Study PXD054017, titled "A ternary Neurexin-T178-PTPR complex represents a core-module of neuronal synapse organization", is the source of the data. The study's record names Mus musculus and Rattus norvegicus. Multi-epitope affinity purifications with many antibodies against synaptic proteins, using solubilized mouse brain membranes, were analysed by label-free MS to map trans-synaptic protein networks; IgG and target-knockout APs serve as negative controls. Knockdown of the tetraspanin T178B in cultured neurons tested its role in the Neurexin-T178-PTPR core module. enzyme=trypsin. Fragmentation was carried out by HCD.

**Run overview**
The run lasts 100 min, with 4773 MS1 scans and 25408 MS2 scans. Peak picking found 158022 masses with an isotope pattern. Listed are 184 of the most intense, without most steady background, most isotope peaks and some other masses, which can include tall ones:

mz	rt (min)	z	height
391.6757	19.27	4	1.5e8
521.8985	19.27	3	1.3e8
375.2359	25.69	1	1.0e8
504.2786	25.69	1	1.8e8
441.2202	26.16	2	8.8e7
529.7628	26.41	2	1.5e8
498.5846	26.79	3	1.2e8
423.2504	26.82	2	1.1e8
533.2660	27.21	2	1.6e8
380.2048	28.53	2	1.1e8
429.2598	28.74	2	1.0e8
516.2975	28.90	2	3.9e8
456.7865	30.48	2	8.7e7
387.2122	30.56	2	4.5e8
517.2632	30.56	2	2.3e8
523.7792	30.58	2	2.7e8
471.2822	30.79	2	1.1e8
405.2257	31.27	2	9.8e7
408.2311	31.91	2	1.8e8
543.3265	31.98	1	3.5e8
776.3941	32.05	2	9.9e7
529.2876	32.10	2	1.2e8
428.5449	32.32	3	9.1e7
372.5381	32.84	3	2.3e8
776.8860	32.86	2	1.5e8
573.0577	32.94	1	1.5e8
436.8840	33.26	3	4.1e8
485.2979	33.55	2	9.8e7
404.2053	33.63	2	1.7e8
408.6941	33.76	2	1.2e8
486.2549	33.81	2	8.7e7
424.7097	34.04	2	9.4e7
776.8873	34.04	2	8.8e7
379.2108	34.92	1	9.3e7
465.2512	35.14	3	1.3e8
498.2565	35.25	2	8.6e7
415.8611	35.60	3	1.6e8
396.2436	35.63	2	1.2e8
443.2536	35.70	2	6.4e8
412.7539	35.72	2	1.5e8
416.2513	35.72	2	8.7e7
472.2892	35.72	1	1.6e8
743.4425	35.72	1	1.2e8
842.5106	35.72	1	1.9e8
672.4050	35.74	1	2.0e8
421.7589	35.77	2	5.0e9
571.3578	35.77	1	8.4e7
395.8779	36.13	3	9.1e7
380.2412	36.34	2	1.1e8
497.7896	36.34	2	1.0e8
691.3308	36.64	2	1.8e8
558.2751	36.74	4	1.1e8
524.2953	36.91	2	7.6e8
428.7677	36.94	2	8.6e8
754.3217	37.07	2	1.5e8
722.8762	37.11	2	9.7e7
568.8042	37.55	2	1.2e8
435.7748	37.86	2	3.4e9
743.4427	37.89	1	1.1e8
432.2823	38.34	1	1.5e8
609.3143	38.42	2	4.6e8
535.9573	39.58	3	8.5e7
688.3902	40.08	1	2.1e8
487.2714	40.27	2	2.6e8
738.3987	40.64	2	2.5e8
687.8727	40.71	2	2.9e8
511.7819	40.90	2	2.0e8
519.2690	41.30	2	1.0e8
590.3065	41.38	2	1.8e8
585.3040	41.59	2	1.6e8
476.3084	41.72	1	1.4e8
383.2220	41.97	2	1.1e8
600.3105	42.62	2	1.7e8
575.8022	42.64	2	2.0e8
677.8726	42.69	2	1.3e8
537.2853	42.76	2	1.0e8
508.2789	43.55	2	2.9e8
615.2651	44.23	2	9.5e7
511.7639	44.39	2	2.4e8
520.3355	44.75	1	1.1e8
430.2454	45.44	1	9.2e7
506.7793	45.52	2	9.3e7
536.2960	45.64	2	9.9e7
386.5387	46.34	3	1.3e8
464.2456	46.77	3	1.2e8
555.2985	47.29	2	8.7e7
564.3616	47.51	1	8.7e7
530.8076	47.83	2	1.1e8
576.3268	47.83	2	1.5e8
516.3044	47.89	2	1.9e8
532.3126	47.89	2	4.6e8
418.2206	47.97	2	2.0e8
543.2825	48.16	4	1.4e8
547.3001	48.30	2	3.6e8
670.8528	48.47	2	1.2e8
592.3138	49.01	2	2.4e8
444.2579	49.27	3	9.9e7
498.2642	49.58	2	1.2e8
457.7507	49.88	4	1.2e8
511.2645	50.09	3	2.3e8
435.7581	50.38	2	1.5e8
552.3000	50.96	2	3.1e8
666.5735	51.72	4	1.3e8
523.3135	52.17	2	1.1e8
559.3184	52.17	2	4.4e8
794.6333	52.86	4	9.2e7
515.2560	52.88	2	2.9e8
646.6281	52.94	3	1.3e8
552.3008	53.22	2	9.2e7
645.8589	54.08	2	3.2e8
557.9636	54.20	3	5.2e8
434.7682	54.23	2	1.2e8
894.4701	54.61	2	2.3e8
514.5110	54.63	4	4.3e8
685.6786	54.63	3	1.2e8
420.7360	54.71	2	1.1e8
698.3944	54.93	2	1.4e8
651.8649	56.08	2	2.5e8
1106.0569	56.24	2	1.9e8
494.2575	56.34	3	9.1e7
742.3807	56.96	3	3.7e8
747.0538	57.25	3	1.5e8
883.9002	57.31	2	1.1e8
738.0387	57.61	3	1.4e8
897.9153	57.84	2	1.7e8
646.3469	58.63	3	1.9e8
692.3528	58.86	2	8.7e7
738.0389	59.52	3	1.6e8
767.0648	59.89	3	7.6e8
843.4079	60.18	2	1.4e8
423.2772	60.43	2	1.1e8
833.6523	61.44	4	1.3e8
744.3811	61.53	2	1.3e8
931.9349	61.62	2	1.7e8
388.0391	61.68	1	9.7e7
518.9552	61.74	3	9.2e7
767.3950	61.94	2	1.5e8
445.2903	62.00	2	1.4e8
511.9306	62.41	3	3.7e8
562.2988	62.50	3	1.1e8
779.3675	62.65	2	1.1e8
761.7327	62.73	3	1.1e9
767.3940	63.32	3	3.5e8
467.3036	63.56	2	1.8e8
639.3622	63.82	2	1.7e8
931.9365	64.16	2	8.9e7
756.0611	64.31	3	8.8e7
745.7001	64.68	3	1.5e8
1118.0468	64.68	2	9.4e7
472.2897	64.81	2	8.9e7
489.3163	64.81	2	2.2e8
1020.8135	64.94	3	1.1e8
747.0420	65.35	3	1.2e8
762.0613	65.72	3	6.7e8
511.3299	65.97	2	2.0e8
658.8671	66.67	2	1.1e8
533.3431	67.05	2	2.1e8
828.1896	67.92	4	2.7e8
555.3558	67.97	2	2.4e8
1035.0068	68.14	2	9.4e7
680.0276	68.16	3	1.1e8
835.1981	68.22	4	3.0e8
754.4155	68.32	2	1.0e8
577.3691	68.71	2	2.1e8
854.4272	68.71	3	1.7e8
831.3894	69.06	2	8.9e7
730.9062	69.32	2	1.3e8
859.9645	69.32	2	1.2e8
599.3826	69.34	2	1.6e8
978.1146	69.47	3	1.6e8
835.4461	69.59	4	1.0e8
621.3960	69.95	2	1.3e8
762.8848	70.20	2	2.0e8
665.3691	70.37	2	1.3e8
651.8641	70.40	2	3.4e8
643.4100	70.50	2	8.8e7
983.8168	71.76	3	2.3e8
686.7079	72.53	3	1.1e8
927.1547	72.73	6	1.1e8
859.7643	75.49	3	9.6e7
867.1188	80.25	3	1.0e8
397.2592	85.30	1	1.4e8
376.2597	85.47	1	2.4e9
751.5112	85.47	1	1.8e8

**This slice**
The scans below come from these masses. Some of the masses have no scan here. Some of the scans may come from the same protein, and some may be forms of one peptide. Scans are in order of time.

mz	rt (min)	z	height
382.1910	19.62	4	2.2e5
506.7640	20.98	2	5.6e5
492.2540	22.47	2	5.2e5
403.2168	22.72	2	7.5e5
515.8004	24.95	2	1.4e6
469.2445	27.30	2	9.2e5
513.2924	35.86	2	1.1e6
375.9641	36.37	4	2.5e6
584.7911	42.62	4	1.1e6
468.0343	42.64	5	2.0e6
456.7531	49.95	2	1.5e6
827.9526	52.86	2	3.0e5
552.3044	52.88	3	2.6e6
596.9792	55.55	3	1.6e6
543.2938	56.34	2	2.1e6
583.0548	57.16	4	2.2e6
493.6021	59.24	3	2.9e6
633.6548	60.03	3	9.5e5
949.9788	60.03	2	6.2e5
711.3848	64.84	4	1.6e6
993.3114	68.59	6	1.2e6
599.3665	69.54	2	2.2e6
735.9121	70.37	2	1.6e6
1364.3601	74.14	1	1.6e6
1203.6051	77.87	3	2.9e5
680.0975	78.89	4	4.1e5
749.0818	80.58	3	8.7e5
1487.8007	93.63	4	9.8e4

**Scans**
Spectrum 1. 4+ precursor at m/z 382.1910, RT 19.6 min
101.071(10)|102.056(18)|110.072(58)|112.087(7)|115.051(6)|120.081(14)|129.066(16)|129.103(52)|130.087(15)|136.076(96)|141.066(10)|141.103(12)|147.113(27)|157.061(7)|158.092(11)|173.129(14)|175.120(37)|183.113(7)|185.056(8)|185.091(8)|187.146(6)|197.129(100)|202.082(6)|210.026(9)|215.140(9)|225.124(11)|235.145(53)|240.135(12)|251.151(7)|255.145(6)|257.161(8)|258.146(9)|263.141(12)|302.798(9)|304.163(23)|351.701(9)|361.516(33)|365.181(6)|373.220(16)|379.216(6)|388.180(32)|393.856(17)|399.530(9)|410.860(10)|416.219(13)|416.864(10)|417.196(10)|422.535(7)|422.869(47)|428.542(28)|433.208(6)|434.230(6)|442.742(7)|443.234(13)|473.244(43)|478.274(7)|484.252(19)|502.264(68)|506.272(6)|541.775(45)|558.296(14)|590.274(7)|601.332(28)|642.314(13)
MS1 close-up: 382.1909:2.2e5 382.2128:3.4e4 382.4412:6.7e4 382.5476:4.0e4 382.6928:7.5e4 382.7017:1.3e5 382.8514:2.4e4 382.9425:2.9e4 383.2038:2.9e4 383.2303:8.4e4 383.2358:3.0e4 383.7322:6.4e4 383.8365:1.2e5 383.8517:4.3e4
Rank 1: ELSNHNERIEER (0.99)
Source protein: CLIP-associating protein 2 (Clasp2, Q99JD4, Rattus norvegicus)
Assignments: y1 (175.120), y2 (304.163), y3 (433.208), y5(2+) (351.701), y6(2+) (416.219), y7(2+) (473.244), y8(2+) (541.775), y8(3+) (361.516), y9(3+) (399.530), y10(2+) (642.314), y10(3+) (428.542), b9(3+) (365.181), y1-NH3 (158.092), y9-NH3(2+) (590.274), b2-H2O (225.124), a1 (102.056), a2 (215.140), H immonium (110.072), R-NH3 immonium (112.087)

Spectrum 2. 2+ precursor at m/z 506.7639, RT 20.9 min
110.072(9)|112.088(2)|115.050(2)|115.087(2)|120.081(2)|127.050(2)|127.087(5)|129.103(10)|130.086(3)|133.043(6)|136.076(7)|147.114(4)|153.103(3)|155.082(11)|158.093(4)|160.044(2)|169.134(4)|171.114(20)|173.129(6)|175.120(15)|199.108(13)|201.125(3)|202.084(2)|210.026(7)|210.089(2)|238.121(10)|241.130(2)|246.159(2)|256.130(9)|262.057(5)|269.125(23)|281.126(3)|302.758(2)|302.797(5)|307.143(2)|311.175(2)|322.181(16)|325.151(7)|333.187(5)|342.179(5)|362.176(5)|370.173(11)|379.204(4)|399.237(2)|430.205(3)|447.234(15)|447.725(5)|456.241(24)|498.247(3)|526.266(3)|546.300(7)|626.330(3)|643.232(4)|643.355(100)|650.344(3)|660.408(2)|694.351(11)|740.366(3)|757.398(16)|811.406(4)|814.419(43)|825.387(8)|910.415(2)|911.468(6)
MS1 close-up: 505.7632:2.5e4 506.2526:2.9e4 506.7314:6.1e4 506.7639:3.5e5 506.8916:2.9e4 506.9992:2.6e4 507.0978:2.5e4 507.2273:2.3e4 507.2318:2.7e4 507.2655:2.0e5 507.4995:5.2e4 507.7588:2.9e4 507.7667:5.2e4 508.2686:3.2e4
Rank 1: TPGNPVNSAR (0.99)
Source protein: CLIP-associating protein 2 (Clasp2, Q99JD4, Rattus norvegicus)
Assignments: y1 (175.120), y2 (246.159), y3 (333.187), y4 (447.234), y5 (546.300), y6 (643.355), y6(2+) (322.181), y7 (757.398), y7(2+) (379.204), y8 (814.419), y9 (911.468), y9(2+) (456.241), b2 (199.108), b3 (256.130), b4 (370.173), y1-NH3 (158.093), y4-NH3 (430.205), y6-NH3 (626.330), y7-NH3 (740.366), y9-NH3(2+) (447.725), b3-H2O (238.121), a2 (171.114), a4 (342.179), p-NH3(2+) (498.247), internal-PG-CO (127.087), internal-PG (155.082), internal-NS (202.084), internal-PGN (269.125), internal-NPV (311.175), R-NH3 immonium (112.088)

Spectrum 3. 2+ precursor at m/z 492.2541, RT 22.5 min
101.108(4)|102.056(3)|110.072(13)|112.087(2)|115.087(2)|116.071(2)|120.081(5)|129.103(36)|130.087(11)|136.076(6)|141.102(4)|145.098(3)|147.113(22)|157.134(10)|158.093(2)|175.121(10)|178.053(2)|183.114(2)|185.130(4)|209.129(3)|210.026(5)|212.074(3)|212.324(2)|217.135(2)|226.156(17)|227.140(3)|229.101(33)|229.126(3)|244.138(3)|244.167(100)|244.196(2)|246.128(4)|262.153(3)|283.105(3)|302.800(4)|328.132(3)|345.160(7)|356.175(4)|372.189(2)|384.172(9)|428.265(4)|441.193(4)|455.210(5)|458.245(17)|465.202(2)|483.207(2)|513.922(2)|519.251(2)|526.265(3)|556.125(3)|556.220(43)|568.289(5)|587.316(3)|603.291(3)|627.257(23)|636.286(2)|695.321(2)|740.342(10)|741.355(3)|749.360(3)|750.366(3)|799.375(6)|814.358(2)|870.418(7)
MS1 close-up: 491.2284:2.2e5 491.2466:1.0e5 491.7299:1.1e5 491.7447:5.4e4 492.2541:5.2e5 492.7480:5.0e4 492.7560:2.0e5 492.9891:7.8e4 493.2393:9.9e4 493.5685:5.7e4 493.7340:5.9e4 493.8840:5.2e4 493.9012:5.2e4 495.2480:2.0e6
Rank 1: unknown

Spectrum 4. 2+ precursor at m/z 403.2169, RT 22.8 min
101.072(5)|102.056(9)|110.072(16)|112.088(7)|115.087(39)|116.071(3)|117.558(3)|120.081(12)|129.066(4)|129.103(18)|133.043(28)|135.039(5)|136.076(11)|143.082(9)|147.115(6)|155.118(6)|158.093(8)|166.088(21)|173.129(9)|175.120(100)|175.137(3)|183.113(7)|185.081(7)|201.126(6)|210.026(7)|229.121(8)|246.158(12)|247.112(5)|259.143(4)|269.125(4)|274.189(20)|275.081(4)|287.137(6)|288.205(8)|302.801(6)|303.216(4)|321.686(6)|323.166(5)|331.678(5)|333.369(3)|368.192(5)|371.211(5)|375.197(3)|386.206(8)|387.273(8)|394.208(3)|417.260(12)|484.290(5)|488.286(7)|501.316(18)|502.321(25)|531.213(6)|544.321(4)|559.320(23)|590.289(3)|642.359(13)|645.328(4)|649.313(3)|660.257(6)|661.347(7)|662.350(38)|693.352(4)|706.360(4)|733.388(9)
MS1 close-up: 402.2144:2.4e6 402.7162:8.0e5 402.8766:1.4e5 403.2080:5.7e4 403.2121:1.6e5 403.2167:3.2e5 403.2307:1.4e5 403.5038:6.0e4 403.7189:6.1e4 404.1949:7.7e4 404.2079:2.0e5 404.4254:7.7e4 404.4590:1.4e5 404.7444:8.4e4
Rank 1: VM[Oxidation]ALEAR (0.99)
Source protein: Noelin-2 (Olfm2, Q8BM13, Mus musculus)
Assignments: y1 (175.120), y2 (246.158), y3 (375.197), y4 (488.286), y5 (559.320), y6 (706.360), b2 (247.112), y1-NH3 (158.093), y6-CH4SO (642.359), b2-CH4SO (183.113), p-H2O(2+) (394.208), E immonium (102.056), R-NH3 immonium (112.088)

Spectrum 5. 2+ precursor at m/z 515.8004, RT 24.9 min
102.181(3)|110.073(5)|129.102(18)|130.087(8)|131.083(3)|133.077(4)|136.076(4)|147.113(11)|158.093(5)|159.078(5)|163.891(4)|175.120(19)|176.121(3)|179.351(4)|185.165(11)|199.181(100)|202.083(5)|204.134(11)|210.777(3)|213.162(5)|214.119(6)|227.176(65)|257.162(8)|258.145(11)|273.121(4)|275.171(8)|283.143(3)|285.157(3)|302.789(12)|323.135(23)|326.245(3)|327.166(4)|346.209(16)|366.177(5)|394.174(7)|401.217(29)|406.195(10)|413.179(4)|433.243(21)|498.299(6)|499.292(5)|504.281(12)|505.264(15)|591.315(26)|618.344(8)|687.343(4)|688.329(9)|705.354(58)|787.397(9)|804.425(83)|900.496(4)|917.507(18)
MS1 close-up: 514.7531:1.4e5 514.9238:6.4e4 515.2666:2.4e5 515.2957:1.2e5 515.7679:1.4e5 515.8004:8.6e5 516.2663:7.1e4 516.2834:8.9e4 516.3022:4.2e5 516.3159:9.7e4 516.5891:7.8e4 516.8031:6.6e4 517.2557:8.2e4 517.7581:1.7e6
Rank 1: ILVNSASAQK (0.99)
Source protein: CLIP-associating protein 2 (Clasp2, Q99JD4, Rattus norvegicus)
Assignments: y1 (147.113), y2 (275.171), y3 (346.209), y4 (433.243), y5 (504.281), y6 (591.315), y7 (705.354), y8 (804.425), y9 (917.507), b2 (227.176), b3 (326.245), y1-H2O (129.102), y1-NH3 (130.087), y2-H2O (257.162), y2-NH3 (258.145), y7-H2O (687.343), y7-NH3 (688.329), y8-NH3 (787.397), a2 (199.181), internal-SA-CO (131.083), internal-SA (159.078), internal-LV-CO (185.165), internal-NS (202.083), internal-LV (213.162), internal-VN (214.119), internal-NSA (273.121)

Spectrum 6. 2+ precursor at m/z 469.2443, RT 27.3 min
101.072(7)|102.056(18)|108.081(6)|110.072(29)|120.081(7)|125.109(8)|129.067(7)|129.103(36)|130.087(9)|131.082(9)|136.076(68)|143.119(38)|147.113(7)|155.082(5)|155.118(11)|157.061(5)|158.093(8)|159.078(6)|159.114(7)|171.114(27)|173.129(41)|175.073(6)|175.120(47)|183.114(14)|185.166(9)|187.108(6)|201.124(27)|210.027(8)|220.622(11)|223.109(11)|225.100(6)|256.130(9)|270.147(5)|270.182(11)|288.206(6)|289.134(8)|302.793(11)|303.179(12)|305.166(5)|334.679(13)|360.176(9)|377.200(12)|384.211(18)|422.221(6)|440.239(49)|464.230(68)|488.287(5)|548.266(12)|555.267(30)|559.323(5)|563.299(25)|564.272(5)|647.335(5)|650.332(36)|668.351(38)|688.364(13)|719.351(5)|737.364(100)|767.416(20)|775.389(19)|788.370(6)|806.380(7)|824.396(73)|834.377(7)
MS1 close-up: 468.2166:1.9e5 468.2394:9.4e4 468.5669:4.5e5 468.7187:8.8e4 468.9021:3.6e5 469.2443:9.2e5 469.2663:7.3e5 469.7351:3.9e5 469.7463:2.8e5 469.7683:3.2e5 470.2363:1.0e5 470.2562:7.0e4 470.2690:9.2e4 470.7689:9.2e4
Rank 1: LSSSVSAMR (0.99)
Source protein: CLIP-associating protein 2 (Clasp2, Q99JD4, Rattus norvegicus)
Assignments: y1 (175.120), y3 (377.200), y4 (464.230), y5 (563.299), y6 (650.332), y7 (737.364), y8 (824.396), b2 (201.124), y1-NH3 (158.093), y2-NH3 (289.134), y7-H2O (719.351), y8-H2O (806.380), b2-H2O (183.114), b3-H2O (270.147), a2 (173.129), internal-SA-CO (131.082), internal-SS-H2O (157.061), internal-SA (159.078), internal-SV-CO (159.114), internal-SS (175.073), internal-SV (187.108)
Probably co-isolated: GLVLDHGAR/2 at m/z 469.27, with b2 (171.114), b3 (270.182), y3 (303.179), y4 (440.239), y5 (555.267), y6 (668.351), y7 (767.416)

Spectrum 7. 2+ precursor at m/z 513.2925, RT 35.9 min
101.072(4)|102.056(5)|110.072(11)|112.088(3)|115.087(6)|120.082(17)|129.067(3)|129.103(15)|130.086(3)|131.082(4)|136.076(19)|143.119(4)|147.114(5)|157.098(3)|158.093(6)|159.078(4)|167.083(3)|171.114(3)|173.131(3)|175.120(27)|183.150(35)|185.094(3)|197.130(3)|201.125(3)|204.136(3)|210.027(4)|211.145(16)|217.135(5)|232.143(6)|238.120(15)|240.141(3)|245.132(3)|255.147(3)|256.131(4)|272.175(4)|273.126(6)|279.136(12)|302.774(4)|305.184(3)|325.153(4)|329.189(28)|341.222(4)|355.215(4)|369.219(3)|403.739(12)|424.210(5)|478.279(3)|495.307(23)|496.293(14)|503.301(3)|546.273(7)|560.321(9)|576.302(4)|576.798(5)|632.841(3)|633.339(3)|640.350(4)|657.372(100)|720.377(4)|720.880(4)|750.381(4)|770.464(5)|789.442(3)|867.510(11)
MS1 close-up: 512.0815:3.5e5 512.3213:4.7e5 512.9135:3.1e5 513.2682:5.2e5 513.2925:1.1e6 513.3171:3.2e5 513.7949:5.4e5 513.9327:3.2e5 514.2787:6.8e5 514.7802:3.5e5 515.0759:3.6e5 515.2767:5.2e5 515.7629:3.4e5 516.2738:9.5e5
Rank 1: ASPLPGSLQR (0.99)
Source protein: CLIP-associating protein 2 (Clasp2, Q99JD4, Rattus norvegicus)
Assignments: y1 (175.120), y4 (503.301), y5 (560.321), y6 (657.372), y6(2+) (329.189), y7 (770.464), y8 (867.510), b2 (159.078), b3 (256.131), b4 (369.219), y1-NH3 (158.093), y6-NH3 (640.350), b3-H2O (238.120), a2 (131.082), a4 (341.222), internal-SP-CO (157.098), internal-SP-H2O (167.083), internal-SL-CO (173.131), internal-PL-CO (183.150), internal-SP (185.094), internal-SL (201.125), internal-PL (211.145), Q immonium (101.072), R-NH3 immonium (112.088)

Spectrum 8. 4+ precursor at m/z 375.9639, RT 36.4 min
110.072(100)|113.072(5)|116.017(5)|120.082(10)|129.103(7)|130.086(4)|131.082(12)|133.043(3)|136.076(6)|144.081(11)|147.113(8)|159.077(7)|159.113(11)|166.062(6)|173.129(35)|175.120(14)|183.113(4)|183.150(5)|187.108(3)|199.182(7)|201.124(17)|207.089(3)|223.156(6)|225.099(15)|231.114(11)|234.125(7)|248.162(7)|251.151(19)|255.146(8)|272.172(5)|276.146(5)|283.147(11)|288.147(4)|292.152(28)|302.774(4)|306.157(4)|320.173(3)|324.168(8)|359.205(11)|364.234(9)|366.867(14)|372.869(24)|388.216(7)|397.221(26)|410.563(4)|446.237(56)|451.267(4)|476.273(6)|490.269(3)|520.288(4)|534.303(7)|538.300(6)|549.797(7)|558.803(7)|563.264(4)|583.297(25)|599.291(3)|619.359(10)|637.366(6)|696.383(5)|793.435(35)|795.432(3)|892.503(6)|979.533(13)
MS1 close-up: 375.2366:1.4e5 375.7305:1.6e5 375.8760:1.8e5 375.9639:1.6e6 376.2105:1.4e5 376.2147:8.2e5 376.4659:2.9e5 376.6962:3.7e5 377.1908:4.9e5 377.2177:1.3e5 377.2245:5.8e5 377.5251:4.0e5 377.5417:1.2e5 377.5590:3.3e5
Rank 1: ASLLHSVPLHSSPR (0.99)
Source protein: CLIP-associating protein 2 (Clasp2, Q99JD4, Rattus norvegicus)
Assignments: y1 (175.120), y2 (272.172), y3 (359.205), y4 (446.237), y5 (583.297), y5(2+) (292.152), y6 (696.383), y7 (793.435), y7(2+) (397.221), y8 (892.503), y9 (979.533), y9(2+) (490.269), y10(2+) (558.803), y10(3+) (372.869), b2 (159.077), b12(3+) (410.563), y2-NH3 (255.146), y5-H2O(2+) (283.147), y7-H2O(2+) (388.216), y10-H2O(2+) (549.797), a2 (131.082), internal-SV-CO (159.113), internal-SL-CO (173.129), internal-SL-H2O (183.113), internal-SV (187.108), internal-SL (201.124), internal-HS-H2O (207.089), internal-LH-CO (223.156), internal-HS (225.099), internal-LH (251.151), internal-HSV-H2O (306.157), internal-HSV (324.168), internal-LLH (364.234), internal-SLLH (451.267), H immonium (110.072)

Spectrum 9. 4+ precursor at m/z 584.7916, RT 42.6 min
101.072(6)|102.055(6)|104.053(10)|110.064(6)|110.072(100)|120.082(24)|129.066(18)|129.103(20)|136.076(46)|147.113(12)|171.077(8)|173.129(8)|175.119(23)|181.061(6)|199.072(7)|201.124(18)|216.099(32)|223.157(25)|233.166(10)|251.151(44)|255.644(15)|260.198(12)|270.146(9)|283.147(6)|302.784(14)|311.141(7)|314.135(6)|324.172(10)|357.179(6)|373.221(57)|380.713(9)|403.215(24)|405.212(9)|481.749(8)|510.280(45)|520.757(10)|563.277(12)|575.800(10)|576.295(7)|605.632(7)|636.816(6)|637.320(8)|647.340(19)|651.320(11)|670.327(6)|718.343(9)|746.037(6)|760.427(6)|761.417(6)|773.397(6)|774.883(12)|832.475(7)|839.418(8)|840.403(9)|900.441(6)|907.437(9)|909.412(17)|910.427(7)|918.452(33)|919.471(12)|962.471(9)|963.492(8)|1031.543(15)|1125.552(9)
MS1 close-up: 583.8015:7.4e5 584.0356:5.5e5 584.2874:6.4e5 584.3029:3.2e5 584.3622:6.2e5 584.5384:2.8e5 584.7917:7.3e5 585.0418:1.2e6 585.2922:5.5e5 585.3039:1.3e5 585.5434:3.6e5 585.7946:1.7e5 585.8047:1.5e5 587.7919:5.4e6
Rank 1: TNLGHHLQYFYSDLHHPTR (0.99)
Source protein: Teneurin-2 (Tenm2, Q9R1K2, Rattus norvegicus)
Assignments: y1 (175.119), y3 (373.221), y4 (510.280), y4(2+) (255.644), y5 (647.340), y5(2+) (324.172), y6 (760.427), y6(2+) (380.713), y8 (962.471), y8(2+) (481.749), y9 (1125.552), y9(2+) (563.277), y10(2+) (636.816), y11(2+) (718.343), y14(2+) (907.437), b2 (216.099), b7 (773.397), b2-NH3 (199.072), internal-HL-CO (223.157), internal-HL (251.151), internal-YF-CO (283.147), internal-YF (311.141), internal-LQY (405.212), Q immonium (101.072), H immonium (110.072), F immonium (120.082), Y immonium (136.076), y10(2+) 13C (637.320)

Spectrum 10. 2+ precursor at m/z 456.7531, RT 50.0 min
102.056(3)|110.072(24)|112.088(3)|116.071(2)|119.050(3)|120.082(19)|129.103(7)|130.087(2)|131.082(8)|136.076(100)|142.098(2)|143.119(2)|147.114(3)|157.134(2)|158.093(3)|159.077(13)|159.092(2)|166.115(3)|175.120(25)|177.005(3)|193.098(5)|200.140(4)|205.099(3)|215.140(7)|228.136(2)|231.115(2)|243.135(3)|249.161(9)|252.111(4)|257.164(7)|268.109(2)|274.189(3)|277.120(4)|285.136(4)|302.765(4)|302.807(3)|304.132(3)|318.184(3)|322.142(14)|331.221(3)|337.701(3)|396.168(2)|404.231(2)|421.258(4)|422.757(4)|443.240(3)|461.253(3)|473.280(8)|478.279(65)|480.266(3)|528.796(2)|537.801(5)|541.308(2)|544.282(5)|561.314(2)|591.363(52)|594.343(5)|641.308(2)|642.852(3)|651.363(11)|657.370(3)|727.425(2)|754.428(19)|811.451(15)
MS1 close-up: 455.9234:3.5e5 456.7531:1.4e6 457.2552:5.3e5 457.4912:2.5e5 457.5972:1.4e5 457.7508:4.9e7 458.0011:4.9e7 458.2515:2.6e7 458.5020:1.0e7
Rank 1: TGYLGFVR (0.99)
Source protein: Disco-interacting protein 2 homolog B (Dip2b, Q3UH60, Mus musculus)
Assignments: y1 (175.120), y2 (274.189), y3 (421.258), y4 (478.279), y5 (591.363), y6 (754.428), y7 (811.451), b2 (159.077), b3 (322.142), y1-NH3 (158.093), y2-NH3 (257.164), y3-NH3 (404.231), y4-NH3 (461.253), b3-H2O (304.132), a2 (131.082), internal-GF (205.099), internal-LGF (318.184), R-NH3 immonium (112.088), F immonium (120.082), Y immonium (136.076)

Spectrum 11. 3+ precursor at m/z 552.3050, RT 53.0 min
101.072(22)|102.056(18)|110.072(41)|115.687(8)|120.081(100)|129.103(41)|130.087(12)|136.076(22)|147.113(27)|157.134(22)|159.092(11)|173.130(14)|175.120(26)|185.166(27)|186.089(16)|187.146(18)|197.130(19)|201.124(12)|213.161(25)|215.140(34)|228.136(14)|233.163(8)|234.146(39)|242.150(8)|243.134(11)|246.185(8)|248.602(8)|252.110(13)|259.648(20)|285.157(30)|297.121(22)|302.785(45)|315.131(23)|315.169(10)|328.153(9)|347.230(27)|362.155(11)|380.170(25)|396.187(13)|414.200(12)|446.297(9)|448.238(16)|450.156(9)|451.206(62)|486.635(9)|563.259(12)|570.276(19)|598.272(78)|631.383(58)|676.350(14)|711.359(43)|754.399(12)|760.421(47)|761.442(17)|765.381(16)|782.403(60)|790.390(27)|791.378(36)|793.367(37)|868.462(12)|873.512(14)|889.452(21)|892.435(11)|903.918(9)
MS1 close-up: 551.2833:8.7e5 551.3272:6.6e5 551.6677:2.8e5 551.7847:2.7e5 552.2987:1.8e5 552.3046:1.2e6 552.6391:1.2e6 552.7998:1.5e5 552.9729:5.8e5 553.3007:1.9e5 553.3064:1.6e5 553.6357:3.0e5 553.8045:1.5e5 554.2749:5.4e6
Rank 1: HNQAFLALEGQVISK (0.99)
Source protein: Teneurin-2 (Tenm2, Q9R1K2, Rattus norvegicus)
Assignments: y1 (147.113), y2 (234.146), y3 (347.230), y4 (446.297), y6 (631.383), y7 (760.421), y8 (873.512), b2 (252.110), b3 (380.170), b4 (451.206), b5 (598.272), b6 (711.359), b7 (782.403), y1-H2O (129.103), y1-NH3 (130.087), y4-NH3(2+) (215.140), b3-H2O (362.155), b7-NH3 (765.381), a7 (754.399), internal-IS-CO (173.130), internal-VI-CO (185.166), internal-GQ (186.089), internal-IS (201.124), internal-VI (213.161), internal-QV (228.136), internal-LE (243.134), internal-GQV (285.157), internal-EGQ-H2O (297.121), internal-EGQ (315.131), internal-EGQV (414.200), Q immonium (101.072), E immonium (102.056), H immonium (110.072), F immonium (120.081)

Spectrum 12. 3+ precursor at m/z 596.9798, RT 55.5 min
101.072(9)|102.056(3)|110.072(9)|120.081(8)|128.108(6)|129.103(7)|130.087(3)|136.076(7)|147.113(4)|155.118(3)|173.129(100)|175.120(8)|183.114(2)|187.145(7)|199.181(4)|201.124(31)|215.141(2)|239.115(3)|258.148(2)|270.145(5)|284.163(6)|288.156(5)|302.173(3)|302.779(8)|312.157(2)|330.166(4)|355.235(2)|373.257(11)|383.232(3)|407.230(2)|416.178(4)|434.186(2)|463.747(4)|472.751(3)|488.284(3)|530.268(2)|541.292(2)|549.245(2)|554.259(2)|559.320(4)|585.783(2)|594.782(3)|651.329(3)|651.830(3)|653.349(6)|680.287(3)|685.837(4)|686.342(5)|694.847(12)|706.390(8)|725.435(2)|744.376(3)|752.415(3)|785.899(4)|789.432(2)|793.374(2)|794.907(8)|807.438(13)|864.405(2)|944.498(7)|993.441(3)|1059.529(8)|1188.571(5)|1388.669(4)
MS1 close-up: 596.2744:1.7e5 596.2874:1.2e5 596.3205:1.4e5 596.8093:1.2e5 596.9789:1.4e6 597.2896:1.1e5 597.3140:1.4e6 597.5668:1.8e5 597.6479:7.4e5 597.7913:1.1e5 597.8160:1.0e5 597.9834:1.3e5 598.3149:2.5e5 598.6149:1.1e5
Rank 1: TVTVSLEDHTFADVVR (0.99)
Source protein: Protein O-linked-mannose beta-1,4-N-acetylglucosaminyltransferase 2 (Pomgnt2, Q5NDF0, Rattus norvegicus)
Assignments: y1 (175.120), y3 (373.257), y4 (488.284), y5 (559.320), y6 (706.390), y7 (807.438), y8 (944.498), y8(2+) (472.751), y9 (1059.529), y9(2+) (530.268), y10 (1188.571), y10(2+) (594.782), y12 (1388.669), y12(2+) (694.847), y13(2+) (744.376), y14(2+) (794.907), b2 (201.124), b3 (302.173), b12(2+) (651.329), y7-H2O (789.432), y8-H2O(2+) (463.747), y10-H2O(2+) (585.783), y12-H2O(2+) (685.837), y12-NH3(2+) (686.342), y14-H2O(2+) (785.899), b2-H2O (183.114), b3-H2O (284.163), b4-H2O (383.232), a2 (173.129), internal-HT (239.115), internal-TVS-H2O (270.145), internal-TVS (288.156), internal-SLE-H2O (312.157), internal-SLE (330.166), E immonium (102.056), H immonium (110.072), F immonium (120.081), b12(2+) 13C (651.830)

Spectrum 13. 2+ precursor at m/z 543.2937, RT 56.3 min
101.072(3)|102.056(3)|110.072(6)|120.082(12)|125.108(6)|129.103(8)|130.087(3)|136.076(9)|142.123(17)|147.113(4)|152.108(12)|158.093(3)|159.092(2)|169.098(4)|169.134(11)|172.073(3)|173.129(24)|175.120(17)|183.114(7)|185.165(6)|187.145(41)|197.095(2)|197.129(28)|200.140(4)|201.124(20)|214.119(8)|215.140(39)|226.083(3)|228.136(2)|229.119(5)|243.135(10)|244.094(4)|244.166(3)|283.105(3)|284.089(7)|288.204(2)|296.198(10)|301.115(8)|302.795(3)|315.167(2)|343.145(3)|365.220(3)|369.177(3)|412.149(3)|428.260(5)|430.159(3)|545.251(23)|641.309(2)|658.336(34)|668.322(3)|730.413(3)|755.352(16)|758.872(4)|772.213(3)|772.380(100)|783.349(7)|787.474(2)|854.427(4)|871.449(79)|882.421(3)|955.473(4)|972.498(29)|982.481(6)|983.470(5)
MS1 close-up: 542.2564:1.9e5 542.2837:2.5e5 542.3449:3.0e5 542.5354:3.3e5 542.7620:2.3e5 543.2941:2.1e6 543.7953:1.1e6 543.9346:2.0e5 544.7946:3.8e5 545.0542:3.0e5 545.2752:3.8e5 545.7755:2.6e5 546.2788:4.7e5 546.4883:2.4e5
Rank 1: no reliable match

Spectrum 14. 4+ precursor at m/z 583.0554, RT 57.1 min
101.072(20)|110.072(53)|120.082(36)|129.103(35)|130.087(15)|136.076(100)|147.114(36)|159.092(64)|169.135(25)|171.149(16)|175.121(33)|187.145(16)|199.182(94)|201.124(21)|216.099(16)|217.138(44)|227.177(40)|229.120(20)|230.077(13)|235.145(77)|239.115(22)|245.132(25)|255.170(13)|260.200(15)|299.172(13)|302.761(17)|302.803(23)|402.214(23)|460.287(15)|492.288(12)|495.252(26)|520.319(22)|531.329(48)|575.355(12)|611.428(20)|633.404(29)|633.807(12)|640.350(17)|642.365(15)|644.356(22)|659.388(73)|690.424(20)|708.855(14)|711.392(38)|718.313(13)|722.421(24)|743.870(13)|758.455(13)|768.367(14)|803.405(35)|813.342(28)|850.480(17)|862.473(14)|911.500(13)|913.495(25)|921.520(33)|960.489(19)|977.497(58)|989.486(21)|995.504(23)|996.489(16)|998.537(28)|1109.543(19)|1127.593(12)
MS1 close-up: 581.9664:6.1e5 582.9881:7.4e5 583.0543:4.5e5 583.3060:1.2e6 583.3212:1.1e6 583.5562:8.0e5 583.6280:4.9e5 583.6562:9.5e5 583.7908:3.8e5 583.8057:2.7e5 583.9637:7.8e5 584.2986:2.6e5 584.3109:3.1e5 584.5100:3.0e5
Rank 1: none found

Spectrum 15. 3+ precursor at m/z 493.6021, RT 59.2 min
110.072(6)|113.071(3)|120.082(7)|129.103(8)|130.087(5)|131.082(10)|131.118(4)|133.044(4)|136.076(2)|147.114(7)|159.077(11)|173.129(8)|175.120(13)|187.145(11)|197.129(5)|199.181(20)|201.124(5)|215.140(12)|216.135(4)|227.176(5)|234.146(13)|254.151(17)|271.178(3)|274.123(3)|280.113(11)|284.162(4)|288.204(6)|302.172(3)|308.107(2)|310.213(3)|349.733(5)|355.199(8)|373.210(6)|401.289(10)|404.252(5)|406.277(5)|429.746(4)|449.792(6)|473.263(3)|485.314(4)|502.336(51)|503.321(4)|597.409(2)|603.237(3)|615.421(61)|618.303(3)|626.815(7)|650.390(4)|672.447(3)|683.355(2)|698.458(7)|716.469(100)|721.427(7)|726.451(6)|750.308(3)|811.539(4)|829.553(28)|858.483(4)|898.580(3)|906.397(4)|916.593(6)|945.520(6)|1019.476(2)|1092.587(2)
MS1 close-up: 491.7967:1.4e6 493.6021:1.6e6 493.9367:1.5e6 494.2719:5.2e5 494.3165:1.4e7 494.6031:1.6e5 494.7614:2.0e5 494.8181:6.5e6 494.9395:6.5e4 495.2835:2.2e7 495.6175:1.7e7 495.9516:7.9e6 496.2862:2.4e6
Rank 1: LLC[Carbamidomethyl]FSHAFVGLSK (0.99)
Source protein: Protein O-linked-mannose beta-1,4-N-acetylglucosaminyltransferase 2 (Pomgnt2, Q5NDF0, Rattus norvegicus)
Assignments: y1 (147.114), y2 (234.146), y4 (404.252), y5 (503.321), y6 (650.390), y7 (721.427), y8 (858.483), y8(2+) (429.746), y9 (945.520), y9(2+) (473.263), y10 (1092.587), y11(2+) (626.815), y12(2+) (683.355), b2 (227.176), y1-H2O (129.103), y1-NH3 (130.087), y2-H2O (216.135), y5-H2O (485.314), y11-NH3(2+) (618.303), a2 (199.181), H immonium (110.072), F immonium (120.082), C(cam) immonium (133.044)
Probably co-isolated: ASLTLTLLR/2 at m/z 494.32, with b2 (159.077), y1 (175.120), y2 (288.204), b4 (373.210), y3 (401.289), y4 (502.336), y5 (615.421), y6 (716.469), y7 (829.553), y8 (916.593)

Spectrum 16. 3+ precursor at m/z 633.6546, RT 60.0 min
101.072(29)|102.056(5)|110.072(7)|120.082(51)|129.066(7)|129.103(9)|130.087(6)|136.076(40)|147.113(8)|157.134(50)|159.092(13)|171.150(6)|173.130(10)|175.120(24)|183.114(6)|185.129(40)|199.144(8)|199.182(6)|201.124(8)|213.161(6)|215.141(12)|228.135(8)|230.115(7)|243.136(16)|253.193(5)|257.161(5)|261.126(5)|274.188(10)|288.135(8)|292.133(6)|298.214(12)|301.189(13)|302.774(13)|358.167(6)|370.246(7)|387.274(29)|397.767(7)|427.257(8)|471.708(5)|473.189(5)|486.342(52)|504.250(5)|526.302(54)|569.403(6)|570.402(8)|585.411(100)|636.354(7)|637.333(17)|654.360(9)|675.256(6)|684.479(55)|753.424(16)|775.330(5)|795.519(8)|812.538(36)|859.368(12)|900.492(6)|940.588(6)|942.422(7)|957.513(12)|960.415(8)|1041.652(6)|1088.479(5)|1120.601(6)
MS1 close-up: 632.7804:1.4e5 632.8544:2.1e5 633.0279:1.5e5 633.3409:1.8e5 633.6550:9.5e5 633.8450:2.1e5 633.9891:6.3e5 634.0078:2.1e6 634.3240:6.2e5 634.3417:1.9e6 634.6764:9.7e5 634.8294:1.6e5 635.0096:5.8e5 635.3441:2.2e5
Rank 1: VTTWYQYGFVQPQGPK (0.99)
Source protein: Protein O-linked-mannose beta-1,4-N-acetylglucosaminyltransferase 2 (Pomgnt2, Q5NDF0, Rattus norvegicus)
Assignments: y1 (147.113), y3 (301.189), y5 (526.302), y6 (654.360), y7 (753.424), y8 (900.492), y9 (957.513), y10 (1120.601), b2 (201.124), b7 (942.422), y1-H2O (129.103), y1-NH3 (130.087), y6-NH3 (637.333), b2-H2O (183.114), a2 (173.130), Q immonium (101.072), F immonium (120.082), Y immonium (136.076), W immonium (159.092)
Probably co-isolated: ALLEDDSDTQQVVVLVR/3 at m/z 634.01, with y1 (175.120), b2 (185.129), y2 (274.188), b3 (298.214), y3 (387.274), b4 (427.257), y4 (486.342), y5 (585.411), y6 (684.479), y7 (812.538), b8 (859.368), b9 (960.415), y9 (1041.652), b10 (1088.479)

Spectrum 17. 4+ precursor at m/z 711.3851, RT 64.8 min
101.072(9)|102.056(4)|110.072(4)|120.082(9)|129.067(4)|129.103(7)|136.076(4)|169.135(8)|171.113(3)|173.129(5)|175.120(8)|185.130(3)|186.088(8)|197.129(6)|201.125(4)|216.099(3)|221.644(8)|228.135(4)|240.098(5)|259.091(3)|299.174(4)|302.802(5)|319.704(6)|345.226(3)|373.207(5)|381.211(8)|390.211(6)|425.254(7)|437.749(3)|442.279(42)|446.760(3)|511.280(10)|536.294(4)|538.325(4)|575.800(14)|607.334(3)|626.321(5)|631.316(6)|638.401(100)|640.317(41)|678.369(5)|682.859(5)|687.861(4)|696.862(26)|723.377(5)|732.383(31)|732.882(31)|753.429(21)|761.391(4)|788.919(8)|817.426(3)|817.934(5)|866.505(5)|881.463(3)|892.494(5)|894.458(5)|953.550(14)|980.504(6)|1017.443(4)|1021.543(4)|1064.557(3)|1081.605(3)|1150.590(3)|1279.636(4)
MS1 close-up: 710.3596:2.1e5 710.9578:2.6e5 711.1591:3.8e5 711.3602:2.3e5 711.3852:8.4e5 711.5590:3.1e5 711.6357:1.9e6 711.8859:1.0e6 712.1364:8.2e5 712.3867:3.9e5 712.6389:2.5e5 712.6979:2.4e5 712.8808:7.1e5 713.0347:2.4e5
Rank 1: LREHAATLEEELALGQQSLDPVPGLR (0.99)
Source protein: Protein O-linked-mannose beta-1,4-N-acetylglucosaminyltransferase 2 (Pomgnt2, Q5NDF0, Rattus norvegicus)
Assignments: y1 (175.120), y3 (345.226), y4 (442.279), y4(2+) (221.644), y6 (638.401), y6(2+) (319.704), y7 (753.429), y8 (866.505), y9 (953.550), y10 (1081.605), b4 (536.294), b5 (607.334), b6 (678.369), b7(2+) (390.211), b8 (892.494), b8(2+) (446.760), b9 (1021.543), b9(2+) (511.280), b10 (1150.590), b10(2+) (575.800), b11 (1279.636), b11(2+) (640.317), b12(2+) (696.862), b13(2+) (732.383), b14(2+) (788.919), b15(2+) (817.426), b16(2+) (881.463), y4-NH3 (425.254), b7-H2O(2+) (381.211), b8-H2O(2+) (437.749), b11-H2O(2+) (631.316), b12-H2O(2+) (687.861), b13-H2O(2+) (723.377), b18-NH3(2+) (980.504), internal-PV-CO (169.135), internal-LG (171.113), internal-SL-CO (173.129), internal-LA (185.130), internal-GQ (186.088), internal-PV (197.129), internal-SL (201.125), internal-QS (216.099), internal-EE (259.091), internal-LGQ (299.174), Q immonium (101.072), E immonium (102.056), H immonium (110.072), b13(2+) 13C (732.882), b15(2+) 13C (817.934)

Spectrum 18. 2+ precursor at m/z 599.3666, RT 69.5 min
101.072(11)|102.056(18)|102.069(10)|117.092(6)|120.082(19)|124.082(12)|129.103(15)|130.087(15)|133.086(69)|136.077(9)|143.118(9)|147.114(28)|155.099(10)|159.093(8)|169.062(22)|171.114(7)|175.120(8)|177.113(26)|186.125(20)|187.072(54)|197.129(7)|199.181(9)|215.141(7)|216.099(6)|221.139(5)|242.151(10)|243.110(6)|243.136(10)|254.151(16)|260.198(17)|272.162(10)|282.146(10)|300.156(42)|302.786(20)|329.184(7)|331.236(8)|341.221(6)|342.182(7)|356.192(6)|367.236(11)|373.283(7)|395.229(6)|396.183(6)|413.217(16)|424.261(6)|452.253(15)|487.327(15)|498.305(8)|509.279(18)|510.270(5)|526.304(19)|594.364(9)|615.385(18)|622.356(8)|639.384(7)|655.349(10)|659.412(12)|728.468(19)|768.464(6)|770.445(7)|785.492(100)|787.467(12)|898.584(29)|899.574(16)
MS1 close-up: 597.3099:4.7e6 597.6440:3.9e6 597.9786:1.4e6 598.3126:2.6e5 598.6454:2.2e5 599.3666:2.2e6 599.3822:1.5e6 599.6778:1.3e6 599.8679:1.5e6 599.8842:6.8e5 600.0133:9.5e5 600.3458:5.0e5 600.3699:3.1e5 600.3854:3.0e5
Rank 1: EGLLGLQNLLK (0.99)
Source protein: CLIP-associating protein 2 (Clasp2, Q99JD4, Rattus norvegicus) (or a close relative)
Assignments: y1 (147.114), y2 (260.198), y3 (373.283), y4 (487.327), y5 (615.385), y6 (728.468), y7 (785.492), y8 (898.584), b2 (187.072), b3 (300.156), y1-H2O (129.103), y1-NH3 (130.087), y7-NH3 (768.464), b2-H2O (169.062), b3-H2O (282.146), b4-H2O (395.229), b5-H2O (452.253), a1 (102.056), a3 (272.162), internal-GL-CO (143.118), internal-GL (171.114), internal-LQ (242.151), internal-QN (243.110), internal-NLL (341.221), internal-LQN (356.192), Q immonium (101.072)
Probably co-isolated: NVQALEIELQSQLALK/3 at m/z 599.68, with y3 (331.236), b4 (413.217), b5 (526.304), b6 (655.349), y6 (659.412), y7 (787.467)

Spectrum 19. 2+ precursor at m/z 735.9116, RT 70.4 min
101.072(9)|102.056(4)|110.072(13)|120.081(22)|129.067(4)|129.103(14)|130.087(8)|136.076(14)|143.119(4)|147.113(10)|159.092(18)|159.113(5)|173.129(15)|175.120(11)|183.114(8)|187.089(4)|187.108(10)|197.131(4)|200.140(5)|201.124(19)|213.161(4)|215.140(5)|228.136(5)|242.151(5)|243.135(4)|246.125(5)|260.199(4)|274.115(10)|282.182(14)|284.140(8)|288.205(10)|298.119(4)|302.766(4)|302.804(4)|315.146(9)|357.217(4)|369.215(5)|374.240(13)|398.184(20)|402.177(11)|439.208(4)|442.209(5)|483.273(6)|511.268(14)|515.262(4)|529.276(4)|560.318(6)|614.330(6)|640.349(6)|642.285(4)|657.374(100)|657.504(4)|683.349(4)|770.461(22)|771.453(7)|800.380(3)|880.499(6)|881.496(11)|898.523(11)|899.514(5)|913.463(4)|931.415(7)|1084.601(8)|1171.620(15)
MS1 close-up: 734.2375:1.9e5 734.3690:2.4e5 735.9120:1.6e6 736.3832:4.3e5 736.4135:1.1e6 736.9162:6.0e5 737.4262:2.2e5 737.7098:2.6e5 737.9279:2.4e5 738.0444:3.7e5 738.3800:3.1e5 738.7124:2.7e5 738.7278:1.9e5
Rank 1: LSVSWQIPWNLK (0.99)
Source protein: Protein O-linked-mannose beta-1,4-N-acetylglucosaminyltransferase 2 (Pomgnt2, Q5NDF0, Rattus norvegicus)
Assignments: y1 (147.113), y2 (260.199), y3 (374.240), y4 (560.318), y5 (657.374), y6 (770.461), y7 (898.523), y8 (1084.601), y9 (1171.620), b2 (201.124), y1-H2O (129.103), y1-NH3 (130.087), y3-NH3 (357.217), y5-NH3 (640.349), y7-NH3 (881.496), b2-H2O (183.114), b3-H2O (282.182), b4-H2O (369.215), b6-H2O (683.349), a2 (173.129), internal-SV-CO (159.113), internal-SV (187.108), internal-NL-CO (200.140), internal-NL (228.136), internal-QI (242.151), internal-PW (284.140), internal-WQ (315.146), internal-PWN (398.184), internal-SWQ (402.177), internal-IPWN (511.268), internal-SWQI (515.262), Q immonium (101.072), W immonium (159.092)

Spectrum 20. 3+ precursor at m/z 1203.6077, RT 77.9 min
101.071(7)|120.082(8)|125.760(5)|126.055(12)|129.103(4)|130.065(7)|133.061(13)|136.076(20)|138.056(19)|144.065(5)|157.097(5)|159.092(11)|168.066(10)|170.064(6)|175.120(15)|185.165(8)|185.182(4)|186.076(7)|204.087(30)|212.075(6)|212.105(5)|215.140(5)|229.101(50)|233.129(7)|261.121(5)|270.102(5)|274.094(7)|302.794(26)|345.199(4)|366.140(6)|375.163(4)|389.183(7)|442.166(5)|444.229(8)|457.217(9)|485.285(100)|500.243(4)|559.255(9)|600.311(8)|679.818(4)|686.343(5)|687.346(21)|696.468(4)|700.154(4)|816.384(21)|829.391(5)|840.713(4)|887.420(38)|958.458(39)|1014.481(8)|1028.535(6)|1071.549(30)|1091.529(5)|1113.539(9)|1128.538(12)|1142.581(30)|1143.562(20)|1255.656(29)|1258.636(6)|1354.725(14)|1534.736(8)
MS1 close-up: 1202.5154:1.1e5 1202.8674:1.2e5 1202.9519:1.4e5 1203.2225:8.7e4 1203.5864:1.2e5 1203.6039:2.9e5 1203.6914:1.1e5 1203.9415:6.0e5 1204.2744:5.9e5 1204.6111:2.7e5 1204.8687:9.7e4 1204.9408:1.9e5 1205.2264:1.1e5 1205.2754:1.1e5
Rank 1: not identified

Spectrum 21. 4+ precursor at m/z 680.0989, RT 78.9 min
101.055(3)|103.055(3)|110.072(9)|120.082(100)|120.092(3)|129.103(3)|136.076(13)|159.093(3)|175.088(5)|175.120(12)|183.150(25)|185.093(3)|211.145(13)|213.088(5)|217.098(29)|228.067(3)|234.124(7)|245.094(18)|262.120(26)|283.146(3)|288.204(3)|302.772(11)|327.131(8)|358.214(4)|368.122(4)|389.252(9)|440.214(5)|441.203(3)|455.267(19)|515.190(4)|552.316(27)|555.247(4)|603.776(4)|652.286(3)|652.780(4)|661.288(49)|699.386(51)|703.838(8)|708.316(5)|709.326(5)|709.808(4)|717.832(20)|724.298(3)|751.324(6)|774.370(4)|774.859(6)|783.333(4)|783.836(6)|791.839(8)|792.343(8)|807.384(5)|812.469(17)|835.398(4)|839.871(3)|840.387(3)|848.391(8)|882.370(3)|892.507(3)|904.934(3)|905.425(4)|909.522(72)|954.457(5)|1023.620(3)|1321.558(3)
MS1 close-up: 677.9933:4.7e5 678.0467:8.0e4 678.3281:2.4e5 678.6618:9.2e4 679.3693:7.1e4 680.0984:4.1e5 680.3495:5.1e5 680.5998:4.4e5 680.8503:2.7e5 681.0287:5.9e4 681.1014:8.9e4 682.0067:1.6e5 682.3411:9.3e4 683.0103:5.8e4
Rank 1: FNPDNLMHVFHDDLLPLFYTLR (0.90)
Source protein: Protein O-linked-mannose beta-1,4-N-acetylglucosaminyltransferase 2 (Pomgnt2, Q5NDF0, Rattus norvegicus)
Assignments: y1 (175.120), y2 (288.204), y3 (389.252), y4 (552.316), y5 (699.386), y6 (812.469), y7 (909.522), y7(2+) (455.267), b2 (262.120), b13(2+) (791.839), b14(2+) (848.391), b15(2+) (904.934), b2-NH3 (245.094), b13-NH3(2+) (783.333), b14-NH3(2+) (839.871), a2 (234.124), internal-LP-CO (183.150), internal-PD-CO (185.093), internal-LP (211.145), internal-PD (213.088), internal-NPD (327.131), internal-PLF (358.214), internal-HDD (368.122), internal-PDNL (440.214), internal-FHDD (515.190), internal-PDNLMH (708.316), H immonium (110.072), F immonium (120.082), Y immonium (136.076), b13-NH3(2+) 13C (783.836), b13(2+) 13C (792.343)

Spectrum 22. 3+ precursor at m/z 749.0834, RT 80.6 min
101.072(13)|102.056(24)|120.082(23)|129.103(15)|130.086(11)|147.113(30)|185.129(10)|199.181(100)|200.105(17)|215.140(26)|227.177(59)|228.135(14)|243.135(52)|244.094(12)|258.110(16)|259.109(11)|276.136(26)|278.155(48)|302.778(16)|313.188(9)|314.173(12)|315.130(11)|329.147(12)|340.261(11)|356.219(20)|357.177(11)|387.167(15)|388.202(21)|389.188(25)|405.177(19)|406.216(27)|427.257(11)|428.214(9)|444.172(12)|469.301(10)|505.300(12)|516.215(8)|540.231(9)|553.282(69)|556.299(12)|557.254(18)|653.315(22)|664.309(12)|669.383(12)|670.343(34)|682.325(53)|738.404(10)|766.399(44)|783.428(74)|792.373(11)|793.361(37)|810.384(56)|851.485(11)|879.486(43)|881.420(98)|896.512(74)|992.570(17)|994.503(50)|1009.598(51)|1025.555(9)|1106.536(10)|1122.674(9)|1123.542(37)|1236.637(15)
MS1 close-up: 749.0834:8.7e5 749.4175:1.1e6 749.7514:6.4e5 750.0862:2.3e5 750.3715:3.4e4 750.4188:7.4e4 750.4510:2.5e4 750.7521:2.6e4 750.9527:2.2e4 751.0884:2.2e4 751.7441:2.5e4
Rank 1: LILNEAELLLELAQEFQMK (0.99)
Source protein: Protein O-linked-mannose beta-1,4-N-acetylglucosaminyltransferase 2 (Pomgnt2, Q5NDF0, Rattus norvegicus)
Assignments: y1 (147.113), y2 (278.155), y3 (406.216), y4 (553.282), y5 (682.325), y6 (810.384), y7 (881.420), y8 (994.503), y9 (1123.542), y10 (1236.637), b2 (227.177), b3 (340.261), b7 (783.428), b8 (896.512), b9 (1009.598), b10 (1122.674), y1-H2O (129.103), y1-NH3 (130.086), y3-H2O (388.202), y3-NH3 (389.188), y5-H2O (664.309), y6-H2O (792.373), y6-NH3 (793.361), b7-NH3 (766.399), b8-NH3 (879.486), b9-NH3 (992.570), a2 (199.181), internal-LA (185.129), internal-AQ (200.105), internal-EL-CO (215.140), internal-LN (228.135), internal-EL (243.135), internal-NE (244.094), internal-QE (258.110), internal-FQ (276.136), internal-LAQ (313.188), internal-AEL (314.173), internal-NEA (315.130), internal-AQE (329.147), internal-ELL (356.219), internal-LNE (357.177), internal-QEF-H2O (387.167), internal-QEF (405.177), internal-AELL (427.257), internal-LNEA (428.214), internal-NEAE (444.172), internal-ELLL (469.301), Q immonium (101.072), E immonium (102.056), F immonium (120.082)

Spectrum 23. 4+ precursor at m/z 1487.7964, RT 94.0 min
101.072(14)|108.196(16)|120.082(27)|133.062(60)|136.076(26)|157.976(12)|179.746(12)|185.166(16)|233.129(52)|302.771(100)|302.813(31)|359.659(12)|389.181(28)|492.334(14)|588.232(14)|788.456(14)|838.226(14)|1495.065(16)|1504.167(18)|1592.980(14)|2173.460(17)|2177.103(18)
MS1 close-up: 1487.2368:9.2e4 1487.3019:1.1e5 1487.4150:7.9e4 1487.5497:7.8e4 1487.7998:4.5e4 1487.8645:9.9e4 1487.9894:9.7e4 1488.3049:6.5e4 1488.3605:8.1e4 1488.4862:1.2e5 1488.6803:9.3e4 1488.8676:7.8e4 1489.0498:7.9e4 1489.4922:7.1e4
Rank 1: unknown

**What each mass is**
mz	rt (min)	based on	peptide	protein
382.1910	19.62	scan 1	ELSNHNERIEER	Clasp2
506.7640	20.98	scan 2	TPGNPVNSAR	Clasp2
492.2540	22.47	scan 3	not assigned	-
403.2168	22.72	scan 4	VM[Oxidation]ALEAR	Olfm2
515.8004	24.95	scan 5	ILVNSASAQK	Clasp2
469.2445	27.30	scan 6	LSSSVSAMR	Clasp2
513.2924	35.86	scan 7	ASPLPGSLQR	Clasp2
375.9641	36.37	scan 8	ASLLHSVPLHSSPR	Clasp2
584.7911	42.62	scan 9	TNLGHHLQYFYSDLHHPTR	Tenm2
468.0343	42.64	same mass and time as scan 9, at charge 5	TNLGHHLQYFYSDLHHPTR	Tenm2
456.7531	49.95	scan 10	TGYLGFVR	Dip2b
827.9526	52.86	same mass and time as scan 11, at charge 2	HNQAFLALEGQVISK	Tenm2
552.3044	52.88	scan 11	HNQAFLALEGQVISK	Tenm2
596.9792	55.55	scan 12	TVTVSLEDHTFADVVR	Pomgnt2
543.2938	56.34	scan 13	not assigned	-
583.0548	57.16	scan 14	not assigned	-
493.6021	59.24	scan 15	LLC[Carbamidomethyl]FSHAFVGLSK	Pomgnt2
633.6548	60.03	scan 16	VTTWYQYGFVQPQGPK	Pomgnt2
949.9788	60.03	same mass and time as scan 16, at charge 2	VTTWYQYGFVQPQGPK	Pomgnt2
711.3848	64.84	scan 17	LREHAATLEEELALGQQSLDPVPGLR	Pomgnt2
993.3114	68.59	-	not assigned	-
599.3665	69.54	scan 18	EGLLGLQNLLK	Clasp2 (or a close relative)
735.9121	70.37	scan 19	LSVSWQIPWNLK	Pomgnt2
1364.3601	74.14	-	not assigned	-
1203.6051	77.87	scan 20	not assigned	-
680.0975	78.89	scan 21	FNPDNLMHVFHDDLLPLFYTLR	Pomgnt2
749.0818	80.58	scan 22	LILNEAELLLELAQEFQMK	Pomgnt2
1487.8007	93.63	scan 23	not assigned	-

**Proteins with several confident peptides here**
- Scans 1, 2, 5, 6, 7, 8 and 18: 7 peptides of CLIP-associating protein 2 (Clasp2, Q99JD4, Rattus norvegicus). These scans cover residues 40-49, 364-373, 489-498, 567-575, 665-675, 994-1007 and 1058-1069 of its 1286 residues. 1 of the peptides could also come from a close relative.
- Scans 9 and 11: 2 peptides of Teneurin-2 (Tenm2, Q9R1K2, Rattus norvegicus). These scans cover residues 2313-2331 and 2533-2547 of its 2774 residues.
- Scans 12, 15, 16, 17, 19, 21 and 22: 7 peptides of Protein O-linked-mannose beta-1,4-N-acetylglucosaminyltransferase 2 (Pomgnt2, Q5NDF0, Rattus norvegicus). These scans cover residues 25-50, 159-180, 226-254, 299-333 and 502-513 of its 580 residues.